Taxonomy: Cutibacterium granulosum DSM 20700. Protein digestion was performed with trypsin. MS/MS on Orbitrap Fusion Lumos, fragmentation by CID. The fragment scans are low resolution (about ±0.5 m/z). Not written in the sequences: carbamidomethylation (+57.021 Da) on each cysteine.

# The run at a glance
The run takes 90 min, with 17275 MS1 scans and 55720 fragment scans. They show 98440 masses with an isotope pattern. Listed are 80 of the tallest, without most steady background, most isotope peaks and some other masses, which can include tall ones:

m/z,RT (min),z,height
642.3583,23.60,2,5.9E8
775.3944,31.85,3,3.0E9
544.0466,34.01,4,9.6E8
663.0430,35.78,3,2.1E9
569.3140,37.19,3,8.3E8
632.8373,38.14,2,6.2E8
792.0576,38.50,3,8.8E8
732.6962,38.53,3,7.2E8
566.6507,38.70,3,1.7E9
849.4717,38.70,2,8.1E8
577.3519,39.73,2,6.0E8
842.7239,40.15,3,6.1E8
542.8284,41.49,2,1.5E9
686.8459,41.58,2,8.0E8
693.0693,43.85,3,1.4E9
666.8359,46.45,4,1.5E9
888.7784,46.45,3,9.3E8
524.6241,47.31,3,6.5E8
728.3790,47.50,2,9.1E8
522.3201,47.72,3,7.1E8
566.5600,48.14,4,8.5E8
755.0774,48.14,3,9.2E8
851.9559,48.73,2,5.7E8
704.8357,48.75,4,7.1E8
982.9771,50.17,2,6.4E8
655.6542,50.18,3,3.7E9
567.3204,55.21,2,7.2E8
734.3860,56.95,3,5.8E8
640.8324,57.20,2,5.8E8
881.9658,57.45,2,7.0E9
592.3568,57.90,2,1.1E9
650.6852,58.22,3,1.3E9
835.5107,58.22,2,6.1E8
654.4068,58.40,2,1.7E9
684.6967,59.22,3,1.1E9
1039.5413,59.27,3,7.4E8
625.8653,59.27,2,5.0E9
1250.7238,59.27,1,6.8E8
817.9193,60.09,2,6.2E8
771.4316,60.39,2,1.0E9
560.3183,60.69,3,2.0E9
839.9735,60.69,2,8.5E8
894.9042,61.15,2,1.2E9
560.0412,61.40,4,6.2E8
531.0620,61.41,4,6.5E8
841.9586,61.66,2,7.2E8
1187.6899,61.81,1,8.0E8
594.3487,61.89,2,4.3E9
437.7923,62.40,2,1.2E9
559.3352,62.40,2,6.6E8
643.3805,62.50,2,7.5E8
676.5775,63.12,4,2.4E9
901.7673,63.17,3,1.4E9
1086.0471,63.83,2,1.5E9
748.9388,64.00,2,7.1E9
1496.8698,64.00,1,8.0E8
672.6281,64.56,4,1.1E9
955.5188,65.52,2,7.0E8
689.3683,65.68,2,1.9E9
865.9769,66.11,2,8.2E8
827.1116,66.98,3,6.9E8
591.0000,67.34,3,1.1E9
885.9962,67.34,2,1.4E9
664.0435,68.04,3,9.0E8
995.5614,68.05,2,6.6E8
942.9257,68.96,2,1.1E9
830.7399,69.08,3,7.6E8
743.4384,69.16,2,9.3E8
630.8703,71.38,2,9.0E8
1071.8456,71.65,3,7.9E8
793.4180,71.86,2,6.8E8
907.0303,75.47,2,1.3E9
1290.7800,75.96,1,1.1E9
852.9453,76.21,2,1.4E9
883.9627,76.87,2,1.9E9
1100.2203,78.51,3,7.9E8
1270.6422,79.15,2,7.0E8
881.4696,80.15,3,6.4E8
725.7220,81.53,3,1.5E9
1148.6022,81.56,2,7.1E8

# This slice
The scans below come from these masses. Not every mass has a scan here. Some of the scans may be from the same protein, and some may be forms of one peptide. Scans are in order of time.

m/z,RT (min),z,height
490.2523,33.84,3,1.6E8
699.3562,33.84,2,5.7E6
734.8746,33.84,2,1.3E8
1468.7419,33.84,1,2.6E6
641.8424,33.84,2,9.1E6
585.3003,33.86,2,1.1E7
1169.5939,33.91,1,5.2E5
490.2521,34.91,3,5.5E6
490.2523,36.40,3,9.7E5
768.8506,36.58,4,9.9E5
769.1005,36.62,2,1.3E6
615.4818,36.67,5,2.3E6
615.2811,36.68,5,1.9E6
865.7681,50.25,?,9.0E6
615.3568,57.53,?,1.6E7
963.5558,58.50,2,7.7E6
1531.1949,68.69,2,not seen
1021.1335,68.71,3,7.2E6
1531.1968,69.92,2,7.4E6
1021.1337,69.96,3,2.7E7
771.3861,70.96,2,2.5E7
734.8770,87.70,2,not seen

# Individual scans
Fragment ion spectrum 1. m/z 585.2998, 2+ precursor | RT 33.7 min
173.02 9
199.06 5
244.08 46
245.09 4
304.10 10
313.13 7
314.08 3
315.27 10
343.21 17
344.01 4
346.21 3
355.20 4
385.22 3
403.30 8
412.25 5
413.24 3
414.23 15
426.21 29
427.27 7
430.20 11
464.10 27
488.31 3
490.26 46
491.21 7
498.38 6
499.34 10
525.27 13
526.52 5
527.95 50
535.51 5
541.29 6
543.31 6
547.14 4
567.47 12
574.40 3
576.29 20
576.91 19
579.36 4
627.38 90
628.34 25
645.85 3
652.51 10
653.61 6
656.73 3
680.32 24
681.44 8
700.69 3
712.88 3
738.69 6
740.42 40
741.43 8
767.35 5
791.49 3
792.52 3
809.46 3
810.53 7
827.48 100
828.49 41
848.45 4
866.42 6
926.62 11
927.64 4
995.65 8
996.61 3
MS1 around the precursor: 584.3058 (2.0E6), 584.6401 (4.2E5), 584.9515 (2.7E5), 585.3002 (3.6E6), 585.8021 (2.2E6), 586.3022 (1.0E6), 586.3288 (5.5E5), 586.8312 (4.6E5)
Candidates:
* DGAVSIHSVER: 99%
Source protein: dihydrouracil dehydrogenase (NAD(+)) (H641_03827, U1GK06)
Explained peaks:
| m/z | ion |
|---|---|
| 173.02 | b2 |
| 244.08 | b3 |
| 304.10 | y2 |
| 315.27 | a4 |
| 343.21 | b4 |
| 385.22 | y3-18 |
| 403.30 | y3 |
| 412.25 | b5-18 |
| 414.23 | y7^2 |
| 430.20 | b5 |
| 464.10 | y8^2 |
| 490.26 | y4 |
| 491.21 | y4 13C |
| 499.34 | y9^2 |
| 525.27 | b6-18 |
| 527.95 | y10^2 |
| 543.31 | b6 |
| 576.29 | parent-18^2 |
| 627.38 | y5 |
| 628.34 | y5 13C |
| 680.32 | b7 |
| 681.44 | b7 13C |
| 740.42 | y6 |
| 741.43 | y6 13C |
| 767.35 | b8 |
| 809.46 | y7-18 |
| 827.48 | y7 |
| 828.49 | y7 13C |
| 848.45 | b9-18 |
| 866.42 | b9 |
| 926.62 | y8 |
| 927.64 | y8 13C |

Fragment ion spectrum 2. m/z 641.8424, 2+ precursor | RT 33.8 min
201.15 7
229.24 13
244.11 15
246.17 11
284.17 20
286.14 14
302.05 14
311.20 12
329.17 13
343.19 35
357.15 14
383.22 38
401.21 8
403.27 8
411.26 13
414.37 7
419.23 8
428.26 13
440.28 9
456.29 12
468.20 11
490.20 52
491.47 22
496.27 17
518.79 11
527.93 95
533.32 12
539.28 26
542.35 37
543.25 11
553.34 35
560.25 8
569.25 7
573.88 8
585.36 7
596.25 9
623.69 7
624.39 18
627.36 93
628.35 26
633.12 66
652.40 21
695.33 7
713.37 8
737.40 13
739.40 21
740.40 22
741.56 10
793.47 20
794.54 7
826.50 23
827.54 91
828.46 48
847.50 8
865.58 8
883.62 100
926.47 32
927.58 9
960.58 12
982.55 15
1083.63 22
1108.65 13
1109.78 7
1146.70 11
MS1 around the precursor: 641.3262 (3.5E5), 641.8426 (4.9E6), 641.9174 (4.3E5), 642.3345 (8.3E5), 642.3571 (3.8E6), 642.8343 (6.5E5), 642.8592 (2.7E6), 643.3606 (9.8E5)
Against scan 1, this peptide measures about 113.09 Da heavier. The two peak together, so the shorter may have broken off the longer in the ion source. Recurring here: that scan's y3, y4, y5, y6, y7, y7^2, y8 and y10^2. Moved by the same mass: that scan's b2 to 286.14 (b3 here), b3 to 357.15 (b4 here), b4 to 456.29 (b5 here), b7 to 793.47 (b8 here).
Candidates:
* LDGAVSIHSVER: 99%
Source protein: dihydrouracil dehydrogenase (NAD(+)) (H641_03827, U1GK06)
Explained peaks:
| m/z | ion |
|---|---|
| 201.15 | a2 |
| 229.24 | b2 |
| 286.14 | b3 |
| 329.17 | a4 |
| 357.15 | b4 |
| 403.27 | y3 |
| 414.37 | y7^2 |
| 428.26 | a5 |
| 456.29 | b5 |
| 490.20 | y4 |
| 527.93 | y10^2 |
| 585.36 | y11^2 |
| 627.36 | y5 |
| 628.35 | y5 13C |
| 633.12 | parent-18^2 |
| 740.40 | y6 |
| 741.56 | y6 13C |
| 793.47 | b8 |
| 794.54 | b8 13C |
| 827.54 | y7 |
| 828.46 | y7 13C |
| 926.47 | y8 |
| 927.58 | y8 13C |
| 1108.65 | b11 |
| 1109.78 | b11 13C |

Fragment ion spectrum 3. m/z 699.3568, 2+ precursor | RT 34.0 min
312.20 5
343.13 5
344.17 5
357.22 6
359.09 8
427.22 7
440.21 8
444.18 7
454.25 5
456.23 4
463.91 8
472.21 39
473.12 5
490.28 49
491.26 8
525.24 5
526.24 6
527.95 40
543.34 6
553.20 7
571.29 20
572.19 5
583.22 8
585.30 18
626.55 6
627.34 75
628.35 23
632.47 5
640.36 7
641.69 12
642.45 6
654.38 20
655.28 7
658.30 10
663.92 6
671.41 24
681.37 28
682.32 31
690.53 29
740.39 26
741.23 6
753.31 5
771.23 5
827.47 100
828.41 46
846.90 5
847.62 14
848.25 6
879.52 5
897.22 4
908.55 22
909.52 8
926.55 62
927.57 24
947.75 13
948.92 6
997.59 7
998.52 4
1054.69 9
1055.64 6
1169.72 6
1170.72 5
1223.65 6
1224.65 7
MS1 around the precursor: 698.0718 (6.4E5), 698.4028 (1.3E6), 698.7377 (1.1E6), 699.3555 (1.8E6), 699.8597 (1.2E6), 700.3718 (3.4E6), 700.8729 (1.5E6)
Relative to scan 2, this peptide measures about 115.03 Da heavier. The two peak together, so the shorter may have broken off the longer in the ion source. Recurring here: scan 2's y4, y5, y6, y7, y8, y10^2 and y11^2. Moved by the same mass: scan 2's b2 to 344.17 (b3 here), b4 to 472.21 (b5 here), b5 to 571.29 (b6 here), b11 to 1223.65 (b12 here).
Candidates:
* DLDGAVSIHSVER: 99%
Source protein: dihydrouracil dehydrogenase (NAD(+)) (H641_03827, U1GK06)
Explained peaks:
| m/z | ion |
|---|---|
| 344.17 | b3 |
| 444.18 | a5 |
| 454.25 | b5-18 |
| 463.91 | y8^2 |
| 472.21 | b5 |
| 473.12 | b5 13C |
| 490.28 | y4 |
| 491.26 | y4 13C |
| 527.95 | y10^2 |
| 543.34 | a6 |
| 553.20 | b6-18 |
| 571.29 | b6 |
| 572.19 | b6 13C |
| 585.30 | y11^2 |
| 627.34 | y5 |
| 628.35 | y5 13C |
| 640.36 | b7-18 |
| 658.30 | b7 |
| 690.53 | parent-18^2 |
| 740.39 | y6 |
| 741.23 | y6 13C |
| 753.31 | b8-18 |
| 827.47 | y7 |
| 828.41 | y7 13C |
| 908.55 | b9 or y8-18 |
| 926.55 | y8 |
| 927.57 | y8 13C |
| 997.59 | y9 |
| 998.52 | y9 13C |
| 1054.69 | y10 |
| 1055.64 | y10 13C |
| 1169.72 | y11 |
| 1170.72 | y11 13C |
| 1223.65 | b12 |

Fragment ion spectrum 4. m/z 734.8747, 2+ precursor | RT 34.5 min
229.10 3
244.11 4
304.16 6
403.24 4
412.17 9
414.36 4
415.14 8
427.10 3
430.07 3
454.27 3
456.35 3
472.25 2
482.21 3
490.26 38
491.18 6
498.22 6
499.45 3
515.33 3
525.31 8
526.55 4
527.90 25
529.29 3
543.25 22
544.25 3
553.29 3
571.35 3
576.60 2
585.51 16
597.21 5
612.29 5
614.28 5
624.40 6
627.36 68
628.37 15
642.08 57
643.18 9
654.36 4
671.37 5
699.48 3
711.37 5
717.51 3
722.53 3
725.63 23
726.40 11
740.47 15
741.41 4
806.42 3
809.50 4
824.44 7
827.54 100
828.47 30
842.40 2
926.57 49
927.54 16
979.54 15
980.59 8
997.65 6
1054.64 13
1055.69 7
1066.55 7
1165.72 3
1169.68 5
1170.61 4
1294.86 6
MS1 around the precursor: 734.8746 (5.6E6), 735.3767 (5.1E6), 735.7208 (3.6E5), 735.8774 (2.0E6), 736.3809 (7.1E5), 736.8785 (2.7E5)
Relative to scan 3, the neutral mass is about 71.04 Da heavier. The two peak together, so the shorter may have broken off the longer in the ion source. The peaks in common include scan 3's y6, y7, y8, y9, y10, y10^2, y11 and y11^2. Moved by the same mass: that scan's b3 to 415.14 (b4 here), b5 to 543.25 (b6 here).
Candidates:
* ADLDGAVSIHSVER: 99%
Source protein: dihydrouracil dehydrogenase (NAD(+)) (H641_03827, U1GK06)
Explained peaks:
| m/z | ion |
|---|---|
| 304.16 | y2 |
| 403.24 | y3 |
| 414.36 | y7^2 |
| 415.14 | b4 |
| 454.27 | b5-18 |
| 490.26 | y4 |
| 491.18 | y4 13C |
| 515.33 | a6 |
| 525.31 | b6-18 |
| 527.90 | y10^2 |
| 543.25 | b6 |
| 544.25 | b6 13C |
| 585.51 | y11^2 |
| 624.40 | b7-18 |
| 627.36 | y5 |
| 628.37 | y5 13C |
| 642.08 | y12^2 |
| 699.48 | y13^2 |
| 711.37 | b8-18 |
| 722.53 | y6-18 |
| 725.63 | parent-18^2 |
| 740.47 | y6 |
| 741.41 | y6 13C |
| 809.50 | y7-18 |
| 824.44 | b9-18 |
| 827.54 | y7 |
| 828.47 | y7 13C |
| 842.40 | b9 |
| 926.57 | y8 |
| 927.54 | y8 13C |
| 979.54 | b10 |
| 997.65 | y9 |
| 1054.64 | y10 |
| 1055.69 | y10 13C |
| 1066.55 | b11 |
| 1165.72 | b12 |
| 1169.68 | y11 |
| 1170.61 | y11 13C |

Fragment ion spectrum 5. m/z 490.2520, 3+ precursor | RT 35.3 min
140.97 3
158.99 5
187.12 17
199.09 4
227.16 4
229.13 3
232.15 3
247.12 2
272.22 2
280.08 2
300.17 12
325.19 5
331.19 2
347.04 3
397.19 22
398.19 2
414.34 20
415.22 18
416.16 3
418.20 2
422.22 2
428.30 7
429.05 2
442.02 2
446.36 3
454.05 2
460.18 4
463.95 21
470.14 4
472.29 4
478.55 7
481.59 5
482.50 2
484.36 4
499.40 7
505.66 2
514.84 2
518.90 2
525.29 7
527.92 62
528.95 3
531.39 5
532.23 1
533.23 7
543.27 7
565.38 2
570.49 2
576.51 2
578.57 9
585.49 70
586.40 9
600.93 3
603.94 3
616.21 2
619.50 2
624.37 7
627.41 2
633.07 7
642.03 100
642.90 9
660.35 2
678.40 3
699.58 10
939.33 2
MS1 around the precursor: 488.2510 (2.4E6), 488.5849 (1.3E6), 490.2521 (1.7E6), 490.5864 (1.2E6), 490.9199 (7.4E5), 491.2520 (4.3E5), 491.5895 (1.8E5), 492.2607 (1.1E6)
Same neutral mass as scan 4, in a different charge state. Shared peaks include scan 4's b6, y5, y7^2, y10^2, y11^2, y12^2 and y13^2.
Candidates:
* ADLDGAVSIHSVER: 99%
Source protein: dihydrouracil dehydrogenase (NAD(+)) (H641_03827, U1GK06)
Explained peaks:
| m/z | ion |
|---|---|
| 187.12 | b2 |
| 272.22 | a3 |
| 300.17 | b3 |
| 397.19 | b4-18 |
| 398.19 | b4-18 13C |
| 414.34 | y7^2 |
| 463.95 | y8^2 |
| 499.40 | y9^2 |
| 527.92 | y10^2 |
| 543.27 | b6 |
| 585.49 | y11^2 |
| 627.41 | y5 |
| 642.03 | y12^2 |
| 699.58 | y13^2 |

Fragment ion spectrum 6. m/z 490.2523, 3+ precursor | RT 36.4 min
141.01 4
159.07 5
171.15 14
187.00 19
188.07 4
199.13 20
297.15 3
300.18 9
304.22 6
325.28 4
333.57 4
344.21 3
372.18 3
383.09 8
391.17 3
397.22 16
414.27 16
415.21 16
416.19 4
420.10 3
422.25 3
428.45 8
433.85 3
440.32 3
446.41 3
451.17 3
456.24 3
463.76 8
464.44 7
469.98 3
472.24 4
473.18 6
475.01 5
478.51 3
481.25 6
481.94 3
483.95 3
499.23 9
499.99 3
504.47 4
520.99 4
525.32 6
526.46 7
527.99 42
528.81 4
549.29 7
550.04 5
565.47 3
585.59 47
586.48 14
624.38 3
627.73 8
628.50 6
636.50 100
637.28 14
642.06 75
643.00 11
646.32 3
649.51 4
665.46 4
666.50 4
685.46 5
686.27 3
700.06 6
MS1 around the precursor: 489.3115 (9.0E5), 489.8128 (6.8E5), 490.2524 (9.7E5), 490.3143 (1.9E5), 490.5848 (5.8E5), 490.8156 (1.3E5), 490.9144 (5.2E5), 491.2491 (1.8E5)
The same neutral mass as scan 4, in a different charge state, but 2 min later. The peaks in common include that scan's y2, y7^2, y10^2, y11^2 and y12^2.
Candidates:
* ADLDGAVSIHSVER: 99%
Source protein: dihydrouracil dehydrogenase (NAD(+)) (H641_03827, U1GK06)
Explained peaks:
| m/z | ion |
|---|---|
| 159.07 | a2 |
| 187.00 | b2 |
| 300.18 | b3 |
| 304.22 | y2 |
| 397.22 | b4-18 |
| 414.27 | y7^2 |
| 428.45 | y12^3 |
| 463.76 | y8^2 |
| 499.23 | y9^2 |
| 527.99 | y10^2 |
| 585.59 | y11^2 |
| 642.06 | y12^2 |

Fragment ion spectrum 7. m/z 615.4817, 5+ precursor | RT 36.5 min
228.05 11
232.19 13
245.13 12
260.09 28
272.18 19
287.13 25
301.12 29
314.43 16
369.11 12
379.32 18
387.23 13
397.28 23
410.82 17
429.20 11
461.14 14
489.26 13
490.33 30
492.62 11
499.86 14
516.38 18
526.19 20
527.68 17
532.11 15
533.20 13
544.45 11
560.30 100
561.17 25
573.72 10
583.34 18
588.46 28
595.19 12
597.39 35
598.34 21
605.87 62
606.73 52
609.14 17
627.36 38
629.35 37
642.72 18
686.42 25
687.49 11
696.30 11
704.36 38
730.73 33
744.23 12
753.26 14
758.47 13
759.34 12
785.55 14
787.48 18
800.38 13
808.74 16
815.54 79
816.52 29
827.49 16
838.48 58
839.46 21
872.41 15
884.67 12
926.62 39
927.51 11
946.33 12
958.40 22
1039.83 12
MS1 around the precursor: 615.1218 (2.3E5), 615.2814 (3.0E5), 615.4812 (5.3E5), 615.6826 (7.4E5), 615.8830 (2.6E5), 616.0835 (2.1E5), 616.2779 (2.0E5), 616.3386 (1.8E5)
Candidates:
* VCYHPCEVECNRADLDGAVSIHSVER via the M+1 peak: 85%
Source protein: dihydrouracil dehydrogenase (NAD(+)) (H641_03827, U1GK06)
Explained peaks:
| m/z | ion |
|---|---|
| 232.19 | a2 |
| 260.09 | b2 |
| 314.43 | y5^2 |
| 490.33 | y4 |
| 560.30 | b4 |
| 561.17 | b4 13C |
| 627.36 | y5 |
| 629.35 | a5 or b15-18^3 |
| 827.49 | y7 |
| 838.48 | b13^2 or y22^3 |
| 926.62 | y8 |
| 927.51 | y8 13C |
| 946.33 | b7 |

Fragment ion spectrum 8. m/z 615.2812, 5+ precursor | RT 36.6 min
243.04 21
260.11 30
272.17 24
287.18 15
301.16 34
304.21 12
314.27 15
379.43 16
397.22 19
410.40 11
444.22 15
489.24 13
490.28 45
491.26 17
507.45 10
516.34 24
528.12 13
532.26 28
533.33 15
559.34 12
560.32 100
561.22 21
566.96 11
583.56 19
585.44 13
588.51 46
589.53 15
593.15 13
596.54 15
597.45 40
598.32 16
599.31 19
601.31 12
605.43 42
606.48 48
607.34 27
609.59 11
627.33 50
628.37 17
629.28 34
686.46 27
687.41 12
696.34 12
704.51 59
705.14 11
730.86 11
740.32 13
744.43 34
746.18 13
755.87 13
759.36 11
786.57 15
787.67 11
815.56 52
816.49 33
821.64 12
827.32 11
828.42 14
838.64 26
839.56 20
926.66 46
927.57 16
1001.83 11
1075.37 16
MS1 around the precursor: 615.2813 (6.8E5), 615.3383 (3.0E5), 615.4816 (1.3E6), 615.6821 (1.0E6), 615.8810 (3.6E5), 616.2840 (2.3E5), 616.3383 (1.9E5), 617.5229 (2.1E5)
Against scan 4, this peptide measures about 1603.63 Da heavier. Shared peaks include scan 4's y2, y4, y5, y6, y7, y8 and y11^2.
Candidates:
* VCYHPCEVECNRADLDGAVSIHSVER: 90%
Source protein: dihydrouracil dehydrogenase (NAD(+)) (H641_03827, U1GK06)
Explained peaks:
| m/z | ion |
|---|---|
| 260.11 | b2 |
| 287.18 | y2-17 |
| 304.21 | y2 |
| 314.27 | y5^2 |
| 490.28 | y4 |
| 491.26 | y4 13C |
| 532.26 | a4 |
| 560.32 | b4 |
| 561.22 | b4 13C |
| 585.44 | y11^2 |
| 627.33 | y5 |
| 628.37 | y5 13C |
| 740.32 | y6 |
| 827.32 | y7 |
| 838.64 | b13^2 or y22^3 |
| 926.66 | y8 |
| 927.57 | y8 13C |

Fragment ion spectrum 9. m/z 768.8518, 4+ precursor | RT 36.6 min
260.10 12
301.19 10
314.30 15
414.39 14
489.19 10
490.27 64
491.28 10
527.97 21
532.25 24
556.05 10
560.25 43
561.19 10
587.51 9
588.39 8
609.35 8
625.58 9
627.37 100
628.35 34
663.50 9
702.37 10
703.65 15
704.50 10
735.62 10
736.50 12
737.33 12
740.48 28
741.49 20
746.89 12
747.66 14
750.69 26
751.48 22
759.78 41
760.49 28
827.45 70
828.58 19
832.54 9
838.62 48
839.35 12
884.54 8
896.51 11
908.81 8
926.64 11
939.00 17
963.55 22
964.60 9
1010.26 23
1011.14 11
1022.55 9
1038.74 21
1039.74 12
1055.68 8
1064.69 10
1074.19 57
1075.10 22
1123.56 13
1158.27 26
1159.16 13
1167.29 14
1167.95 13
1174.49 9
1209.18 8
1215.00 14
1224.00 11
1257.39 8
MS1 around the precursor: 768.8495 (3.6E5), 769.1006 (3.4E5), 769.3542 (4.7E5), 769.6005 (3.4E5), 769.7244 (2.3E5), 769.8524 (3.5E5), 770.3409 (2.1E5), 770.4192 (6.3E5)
The same neutral mass as scan 8, in a different charge state and at about the same time. Shared peaks include scan 8's b2, b4, y4, y5, y5^2, y6, y7 and y8.
Candidates:
* VCYHPCEVECNRADLDGAVSIHSVER: 90%
Source protein: dihydrouracil dehydrogenase (NAD(+)) (H641_03827, U1GK06)
Explained peaks:
| m/z | ion |
|---|---|
| 260.10 | b2 |
| 314.30 | y5^2 |
| 414.39 | y7^2 |
| 490.27 | y4 |
| 491.28 | y4 13C |
| 527.97 | y10^2 |
| 532.25 | a4 |
| 560.25 | b4 |
| 561.19 | b4 13C |
| 609.35 | y5-18 |
| 627.37 | y5 |
| 628.35 | y5 13C |
| 740.48 | y6 |
| 827.45 | y7 |
| 828.58 | y7 13C |
| 838.62 | b13^2 or y22^3 |
| 926.64 | y8 |
| 1010.26 | b16^2 |
| 1038.74 | b17^2 |
| 1074.19 | b18^2 |
| 1123.56 | b19^2 |
| 1167.29 | b20^2 |
| 1174.49 | b9 |
| 1257.39 | y22^2 |

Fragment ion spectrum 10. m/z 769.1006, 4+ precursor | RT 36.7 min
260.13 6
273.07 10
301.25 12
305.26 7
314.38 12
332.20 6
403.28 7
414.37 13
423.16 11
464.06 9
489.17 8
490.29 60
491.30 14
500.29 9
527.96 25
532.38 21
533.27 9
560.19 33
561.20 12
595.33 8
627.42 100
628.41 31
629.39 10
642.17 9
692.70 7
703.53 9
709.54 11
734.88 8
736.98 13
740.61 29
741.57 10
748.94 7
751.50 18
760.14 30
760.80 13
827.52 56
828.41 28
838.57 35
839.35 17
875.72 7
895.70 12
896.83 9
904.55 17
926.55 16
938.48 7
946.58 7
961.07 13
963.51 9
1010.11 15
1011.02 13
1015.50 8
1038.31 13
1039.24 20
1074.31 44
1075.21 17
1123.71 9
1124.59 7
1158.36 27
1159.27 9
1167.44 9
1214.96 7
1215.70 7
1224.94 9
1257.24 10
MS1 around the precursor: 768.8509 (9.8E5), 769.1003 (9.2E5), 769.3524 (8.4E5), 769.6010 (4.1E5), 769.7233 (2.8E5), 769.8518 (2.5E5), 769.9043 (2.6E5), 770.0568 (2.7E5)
Candidates:
* VCYHPCEVECNRADLDGAVSIHSVER via the M+1 peak: 98%
Source protein: dihydrouracil dehydrogenase (NAD(+)) (H641_03827, U1GK06)
Explained peaks:
| m/z | ion |
|---|---|
| 260.13 | b2 |
| 314.38 | y5^2 |
| 403.28 | y3 |
| 414.37 | y7^2 |
| 423.16 | b3 |
| 464.06 | y8^2 |
| 490.29 | y4 |
| 491.30 | y4 13C |
| 527.96 | y10^2 |
| 560.19 | b4 |
| 561.20 | b4 13C |
| 627.42 | y5 |
| 628.41 | y5 13C |
| 692.70 | b17^3 |
| 734.88 | y14^2 |
| 827.52 | y7 |
| 828.41 | y7 13C |
| 838.57 | b13^2 |
| 926.55 | y8 |
| 938.48 | y24^3 |
| 946.58 | b7 |
| 1010.11 | b16^2 |
| 1074.31 | b18^2 |
| 1123.71 | b19^2 |
| 1257.24 | y22^2 |

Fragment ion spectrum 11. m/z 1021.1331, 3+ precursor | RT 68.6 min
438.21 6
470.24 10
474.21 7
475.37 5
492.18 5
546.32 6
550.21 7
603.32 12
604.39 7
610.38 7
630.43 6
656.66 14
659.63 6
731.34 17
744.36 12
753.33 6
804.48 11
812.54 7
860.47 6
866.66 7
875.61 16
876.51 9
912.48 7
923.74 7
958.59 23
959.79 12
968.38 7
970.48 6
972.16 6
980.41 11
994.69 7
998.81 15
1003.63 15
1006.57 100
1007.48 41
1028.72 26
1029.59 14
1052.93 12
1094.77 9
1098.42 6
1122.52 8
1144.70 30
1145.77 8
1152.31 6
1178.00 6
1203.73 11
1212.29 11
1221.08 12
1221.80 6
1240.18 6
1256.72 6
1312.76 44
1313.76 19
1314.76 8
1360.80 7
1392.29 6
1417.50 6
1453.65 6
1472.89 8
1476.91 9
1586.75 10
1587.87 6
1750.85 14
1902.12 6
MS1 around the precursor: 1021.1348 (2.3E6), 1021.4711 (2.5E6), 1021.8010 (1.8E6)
Candidates:
* RPVYLDMMPPCN[+0.9840]GGCPAGENIQEWLR: 95%
Source protein: dihydrouracil dehydrogenase (NAD(+)) (H641_03827, U1GK06)
Explained peaks:
| m/z | ion |
|---|---|
| 438.21 | b7^2 |
| 474.21 | y3 |
| 603.32 | y4 |
| 731.34 | y5 |
| 744.36 | b6 |
| 866.66 | b15-18^2 |
| 875.61 | b7 or b15^2 |
| 958.59 | y7 |
| 980.41 | y17^2 |
| 1006.57 | b8 |
| 1007.48 | b8 13C |
| 1028.72 | y18^2 |
| 1052.93 | b19^2 |
| 1144.70 | y9 |
| 1145.77 | y9 13C |
| 1221.08 | b22-18^2 |
| 1312.76 | y11 |
| 1313.76 | y11 13C |
| 1360.80 | b11 |
| 1472.89 | y12 |
| 1586.75 | y14 |
| 1587.87 | y14 13C |

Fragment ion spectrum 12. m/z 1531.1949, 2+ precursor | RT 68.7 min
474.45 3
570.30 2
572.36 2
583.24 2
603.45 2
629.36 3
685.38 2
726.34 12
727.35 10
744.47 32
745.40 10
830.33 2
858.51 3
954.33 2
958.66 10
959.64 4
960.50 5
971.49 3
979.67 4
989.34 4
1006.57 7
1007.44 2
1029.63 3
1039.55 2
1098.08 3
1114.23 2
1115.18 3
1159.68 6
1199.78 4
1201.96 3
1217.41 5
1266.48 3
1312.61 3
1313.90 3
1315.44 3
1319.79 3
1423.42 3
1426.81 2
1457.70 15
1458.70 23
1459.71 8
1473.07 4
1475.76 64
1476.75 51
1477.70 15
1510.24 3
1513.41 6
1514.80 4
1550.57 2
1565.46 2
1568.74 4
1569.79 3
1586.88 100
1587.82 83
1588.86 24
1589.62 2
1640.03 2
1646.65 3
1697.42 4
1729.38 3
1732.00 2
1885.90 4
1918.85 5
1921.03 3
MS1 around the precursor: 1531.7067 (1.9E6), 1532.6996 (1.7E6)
The same neutral mass as scan 11, in a different charge state and at about the same time. The peaks in common include that scan's b6, b8, y3, y4, y7 and y14.
Candidates:
* RPVYLDMMPPCN[+0.9840]GGCPAGENIQEWLR: 90%
Source protein: dihydrouracil dehydrogenase (NAD(+)) (H641_03827, U1GK06)
Explained peaks:
| m/z | ion |
|---|---|
| 474.45 | y3 |
| 603.45 | y4 |
| 629.36 | b5 |
| 726.34 | b6-18 |
| 744.47 | b6 |
| 745.40 | b6 13C |
| 858.51 | b7-17 |
| 958.66 | y7 |
| 959.64 | y7 13C |
| 1006.57 | b8 |
| 1007.44 | b8 13C |
| 1159.68 | y20^2 |
| 1457.70 | b12-18 |
| 1458.70 | b12-17 |
| 1459.71 | b12-17 13C |
| 1475.76 | b12 |
| 1476.75 | b12 13C |
| 1514.80 | b13-18 |
| 1568.74 | y14-18 |
| 1586.88 | y14 |
| 1587.82 | y14 13C |

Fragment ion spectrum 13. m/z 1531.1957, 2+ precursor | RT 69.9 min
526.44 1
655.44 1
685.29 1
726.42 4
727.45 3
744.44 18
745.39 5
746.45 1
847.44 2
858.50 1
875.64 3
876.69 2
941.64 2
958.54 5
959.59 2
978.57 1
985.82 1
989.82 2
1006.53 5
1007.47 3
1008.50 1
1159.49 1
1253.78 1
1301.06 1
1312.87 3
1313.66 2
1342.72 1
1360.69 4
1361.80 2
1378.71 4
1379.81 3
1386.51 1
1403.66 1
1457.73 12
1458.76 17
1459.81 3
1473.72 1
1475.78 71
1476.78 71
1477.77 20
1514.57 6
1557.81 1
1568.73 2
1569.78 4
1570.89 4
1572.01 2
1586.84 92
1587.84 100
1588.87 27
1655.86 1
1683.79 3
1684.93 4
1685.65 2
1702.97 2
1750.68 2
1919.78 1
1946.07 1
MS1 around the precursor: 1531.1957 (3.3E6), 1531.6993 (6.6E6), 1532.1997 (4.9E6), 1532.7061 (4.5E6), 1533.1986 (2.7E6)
Same neutral mass as scan 11, at another charge. Shared peaks include that scan's b6, b8, b11, y7, y11 and y14.
Candidates:
* RPVYLDMMPPCN[+0.9840]GGCPAGENIQEWLR: 85%
Source protein: dihydrouracil dehydrogenase (NAD(+)) (H641_03827, U1GK06)
Explained peaks:
| m/z | ion |
|---|---|
| 726.42 | b6-18 |
| 744.44 | b6 |
| 745.39 | b6 13C |
| 858.50 | b7-17 |
| 958.54 | y7 |
| 959.59 | y7 13C |
| 1006.53 | b8 |
| 1007.47 | b8 13C |
| 1312.87 | y11 |
| 1342.72 | b11-18 |
| 1360.69 | b11 |
| 1361.80 | b11 13C |
| 1378.71 | b24-18^2 |
| 1457.73 | b12-18 |
| 1458.76 | b12-17 |
| 1459.81 | b12-17 13C |
| 1475.78 | b12 |
| 1476.78 | b12 13C |
| 1569.78 | y14-17 |
| 1570.89 | y14-17 13C |
| 1586.84 | y14 |
| 1587.84 | y14 13C |
| 1683.79 | y15-18 |
| 1684.93 | y15-17 |

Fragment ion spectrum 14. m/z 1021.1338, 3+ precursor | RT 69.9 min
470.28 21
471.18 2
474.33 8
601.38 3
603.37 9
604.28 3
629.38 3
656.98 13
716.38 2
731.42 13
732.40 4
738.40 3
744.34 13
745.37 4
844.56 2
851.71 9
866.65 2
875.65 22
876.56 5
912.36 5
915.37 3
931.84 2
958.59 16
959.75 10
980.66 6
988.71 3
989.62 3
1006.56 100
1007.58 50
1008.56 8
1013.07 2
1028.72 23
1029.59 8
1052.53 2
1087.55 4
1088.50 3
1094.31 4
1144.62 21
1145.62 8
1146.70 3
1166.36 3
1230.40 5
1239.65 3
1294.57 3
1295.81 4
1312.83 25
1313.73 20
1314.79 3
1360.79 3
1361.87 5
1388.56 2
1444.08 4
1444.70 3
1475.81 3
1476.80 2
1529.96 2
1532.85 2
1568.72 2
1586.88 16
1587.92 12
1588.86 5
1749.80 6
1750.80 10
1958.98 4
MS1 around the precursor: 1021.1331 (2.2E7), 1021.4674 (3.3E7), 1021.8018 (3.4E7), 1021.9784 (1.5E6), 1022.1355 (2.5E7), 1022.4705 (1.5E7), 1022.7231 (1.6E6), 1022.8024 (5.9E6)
The same precursor as scan 11. Recurring here: scan 11's y3, y4, y5, y7, y9, y11, y14 and y18^2.
Candidates:
* RPVYLDMMPPCN[+0.9840]GGCPAGENIQEWLR: 95%
Source protein: dihydrouracil dehydrogenase (NAD(+)) (H641_03827, U1GK06)
Explained peaks:
| m/z | ion |
|---|---|
| 474.33 | y3 |
| 603.37 | y4 |
| 604.28 | y4 13C |
| 629.38 | b5 |
| 656.98 | y11^2 |
| 731.42 | y5 |
| 732.40 | y5 13C |
| 738.40 | b12^2 |
| 744.34 | b6 |
| 745.37 | b6 13C |
| 844.56 | y6 |
| 851.71 | y15^2 |
| 875.65 | b15^2 or b7 |
| 958.59 | y7 |
| 1006.56 | b8 |
| 1007.58 | b8 13C |
| 1028.72 | y18^2 |
| 1052.53 | b19^2 |
| 1087.55 | y8 |
| 1088.50 | y8 13C |
| 1094.31 | y19^2 |
| 1144.62 | y9 |
| 1145.62 | y9 13C |
| 1166.36 | b21^2 |
| 1230.40 | b22^2 |
| 1294.57 | b23^2 |
| 1312.83 | y11 |
| 1313.73 | y11 13C |
| 1360.79 | b11 |
| 1475.81 | b12 |
| 1476.80 | b12 13C |
| 1529.96 | y13 |
| 1532.85 | b13 |
| 1586.88 | y14 |
| 1587.92 | y14 13C |
| 1749.80 | b15 |
| 1958.98 | y17 |

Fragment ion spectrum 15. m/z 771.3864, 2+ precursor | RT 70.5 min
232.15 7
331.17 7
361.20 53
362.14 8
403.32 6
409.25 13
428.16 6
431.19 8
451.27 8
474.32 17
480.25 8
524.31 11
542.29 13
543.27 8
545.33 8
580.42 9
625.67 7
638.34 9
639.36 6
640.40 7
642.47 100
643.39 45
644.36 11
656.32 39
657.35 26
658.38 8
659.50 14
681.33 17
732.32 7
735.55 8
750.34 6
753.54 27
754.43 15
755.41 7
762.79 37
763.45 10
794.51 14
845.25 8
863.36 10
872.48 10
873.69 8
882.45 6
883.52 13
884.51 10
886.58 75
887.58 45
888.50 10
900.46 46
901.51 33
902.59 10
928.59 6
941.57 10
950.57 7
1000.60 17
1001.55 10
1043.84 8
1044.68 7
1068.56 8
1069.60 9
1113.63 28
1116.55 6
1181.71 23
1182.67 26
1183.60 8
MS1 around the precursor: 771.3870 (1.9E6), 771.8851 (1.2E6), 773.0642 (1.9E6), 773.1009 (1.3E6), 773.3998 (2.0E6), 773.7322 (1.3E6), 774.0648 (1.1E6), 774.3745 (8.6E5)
Candidates:
* [-17.0265]-QLTTDNPFPAIEGR: 99%
Source protein: dihydrouracil dehydrogenase (NAD(+)) (H641_03827, U1GK06)
Explained peaks:
| m/z | ion |
|---|---|
| 232.15 | y2 |
| 361.20 | y3 |
| 362.14 | y3 13C |
| 409.25 | b4-18 |
| 474.32 | y4 |
| 524.31 | b5-18 |
| 542.29 | b5 |
| 545.33 | y5 |
| 638.34 | b6-18 |
| 642.47 | y6 |
| 643.39 | y6 13C |
| 656.32 | b6 |
| 659.50 | y12^2 |
| 753.54 | b7 |
| 754.43 | b7 13C |
| 762.79 | parent-18^2 |
| 872.48 | a8 |
| 882.45 | b8-18 |
| 883.52 | b8-17 |
| 886.58 | y8 |
| 887.58 | y8 13C |
| 900.46 | b8 |
| 901.51 | b8 13C |
| 1000.60 | y9 |
| 1001.55 | y9 13C |
| 1068.56 | b10 |
| 1181.71 | b11 |

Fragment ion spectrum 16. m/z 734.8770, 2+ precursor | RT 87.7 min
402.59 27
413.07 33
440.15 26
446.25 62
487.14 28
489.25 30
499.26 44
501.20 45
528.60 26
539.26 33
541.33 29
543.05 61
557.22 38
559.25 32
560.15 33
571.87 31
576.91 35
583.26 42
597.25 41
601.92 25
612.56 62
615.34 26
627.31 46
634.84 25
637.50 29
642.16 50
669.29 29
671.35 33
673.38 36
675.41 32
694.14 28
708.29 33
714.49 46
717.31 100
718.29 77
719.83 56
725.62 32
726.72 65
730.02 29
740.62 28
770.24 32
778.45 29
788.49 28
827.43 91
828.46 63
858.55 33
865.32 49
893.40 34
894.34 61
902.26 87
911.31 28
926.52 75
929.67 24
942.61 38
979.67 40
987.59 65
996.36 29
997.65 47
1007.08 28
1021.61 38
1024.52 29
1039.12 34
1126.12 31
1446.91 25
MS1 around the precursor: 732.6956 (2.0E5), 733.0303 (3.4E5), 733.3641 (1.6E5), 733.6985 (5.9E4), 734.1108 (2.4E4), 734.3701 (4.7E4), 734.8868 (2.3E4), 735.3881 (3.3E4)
Same precursor as scan 4, but 53 min later. Recurring here: that scan's b6, b10, y5, y6, y7, y8 and y9.
Candidates:
* ADLDGAVSIHSVER: 95%
Source protein: dihydrouracil dehydrogenase (NAD(+)) (H641_03827, U1GK06)
Explained peaks:
| m/z | ion |
|---|---|
| 499.26 | y9^2 |
| 543.05 | b6 |
| 627.31 | y5 |
| 642.16 | b7 or y12^2 |
| 725.62 | parent-18^2 |
| 740.62 | y6 |
| 827.43 | y7 |
| 926.52 | y8 |
| 979.67 | b10 |
| 997.65 | y9 |

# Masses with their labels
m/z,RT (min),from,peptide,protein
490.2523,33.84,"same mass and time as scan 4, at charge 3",ADLDGAVSIHSVER,dihydrouracil dehydrogenase (NAD(+)) (U1GK06)
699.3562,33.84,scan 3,DLDGAVSIHSVER,dihydrouracil dehydrogenase (NAD(+)) (U1GK06)
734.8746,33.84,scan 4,ADLDGAVSIHSVER,dihydrouracil dehydrogenase (NAD(+)) (U1GK06)
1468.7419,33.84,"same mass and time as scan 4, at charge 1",ADLDGAVSIHSVER,dihydrouracil dehydrogenase (NAD(+)) (U1GK06)
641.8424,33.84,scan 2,LDGAVSIHSVER,dihydrouracil dehydrogenase (NAD(+)) (U1GK06)
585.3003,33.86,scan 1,DGAVSIHSVER,dihydrouracil dehydrogenase (NAD(+)) (U1GK06)
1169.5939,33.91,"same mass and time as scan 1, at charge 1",DGAVSIHSVER,dihydrouracil dehydrogenase (NAD(+)) (U1GK06)
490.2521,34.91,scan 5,ADLDGAVSIHSVER,dihydrouracil dehydrogenase (NAD(+)) (U1GK06)
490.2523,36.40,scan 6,ADLDGAVSIHSVER,dihydrouracil dehydrogenase (NAD(+)) (U1GK06)
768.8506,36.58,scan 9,VCYHPCEVECNRADLDGAVSIHSVER,dihydrouracil dehydrogenase (NAD(+)) (U1GK06)
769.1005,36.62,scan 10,VCYHPCEVECNRADLDGAVSIHSVER via the M+1 peak,dihydrouracil dehydrogenase (NAD(+)) (U1GK06)
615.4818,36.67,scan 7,VCYHPCEVECNRADLDGAVSIHSVER via the M+1 peak,dihydrouracil dehydrogenase (NAD(+)) (U1GK06)
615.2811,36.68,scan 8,VCYHPCEVECNRADLDGAVSIHSVER,dihydrouracil dehydrogenase (NAD(+)) (U1GK06)
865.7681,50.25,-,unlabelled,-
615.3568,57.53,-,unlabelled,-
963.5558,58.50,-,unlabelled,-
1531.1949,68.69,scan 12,RPVYLDMMPPCN[+0.9840]GGCPAGENIQEWLR,dihydrouracil dehydrogenase (NAD(+)) (U1GK06)
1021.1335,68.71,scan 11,RPVYLDMMPPCN[+0.9840]GGCPAGENIQEWLR,dihydrouracil dehydrogenase (NAD(+)) (U1GK06)
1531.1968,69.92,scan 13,RPVYLDMMPPCN[+0.9840]GGCPAGENIQEWLR,dihydrouracil dehydrogenase (NAD(+)) (U1GK06)
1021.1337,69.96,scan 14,RPVYLDMMPPCN[+0.9840]GGCPAGENIQEWLR,dihydrouracil dehydrogenase (NAD(+)) (U1GK06)
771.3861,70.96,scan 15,[-17.0265]-QLTTDNPFPAIEGR,dihydrouracil dehydrogenase (NAD(+)) (U1GK06)
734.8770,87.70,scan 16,ADLDGAVSIHSVER,dihydrouracil dehydrogenase (NAD(+)) (U1GK06)

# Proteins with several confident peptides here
- Scans 1, 2, 3, 4, 5, 6, 7, 8, 9, 10, 11, 12, 13, 14, 15 and 16: 7 peptides of dihydrouracil dehydrogenase (NAD(+)) (H641_03827, U1GK06). These scans cover residues 42-67 and 80-119 of its 594 residues.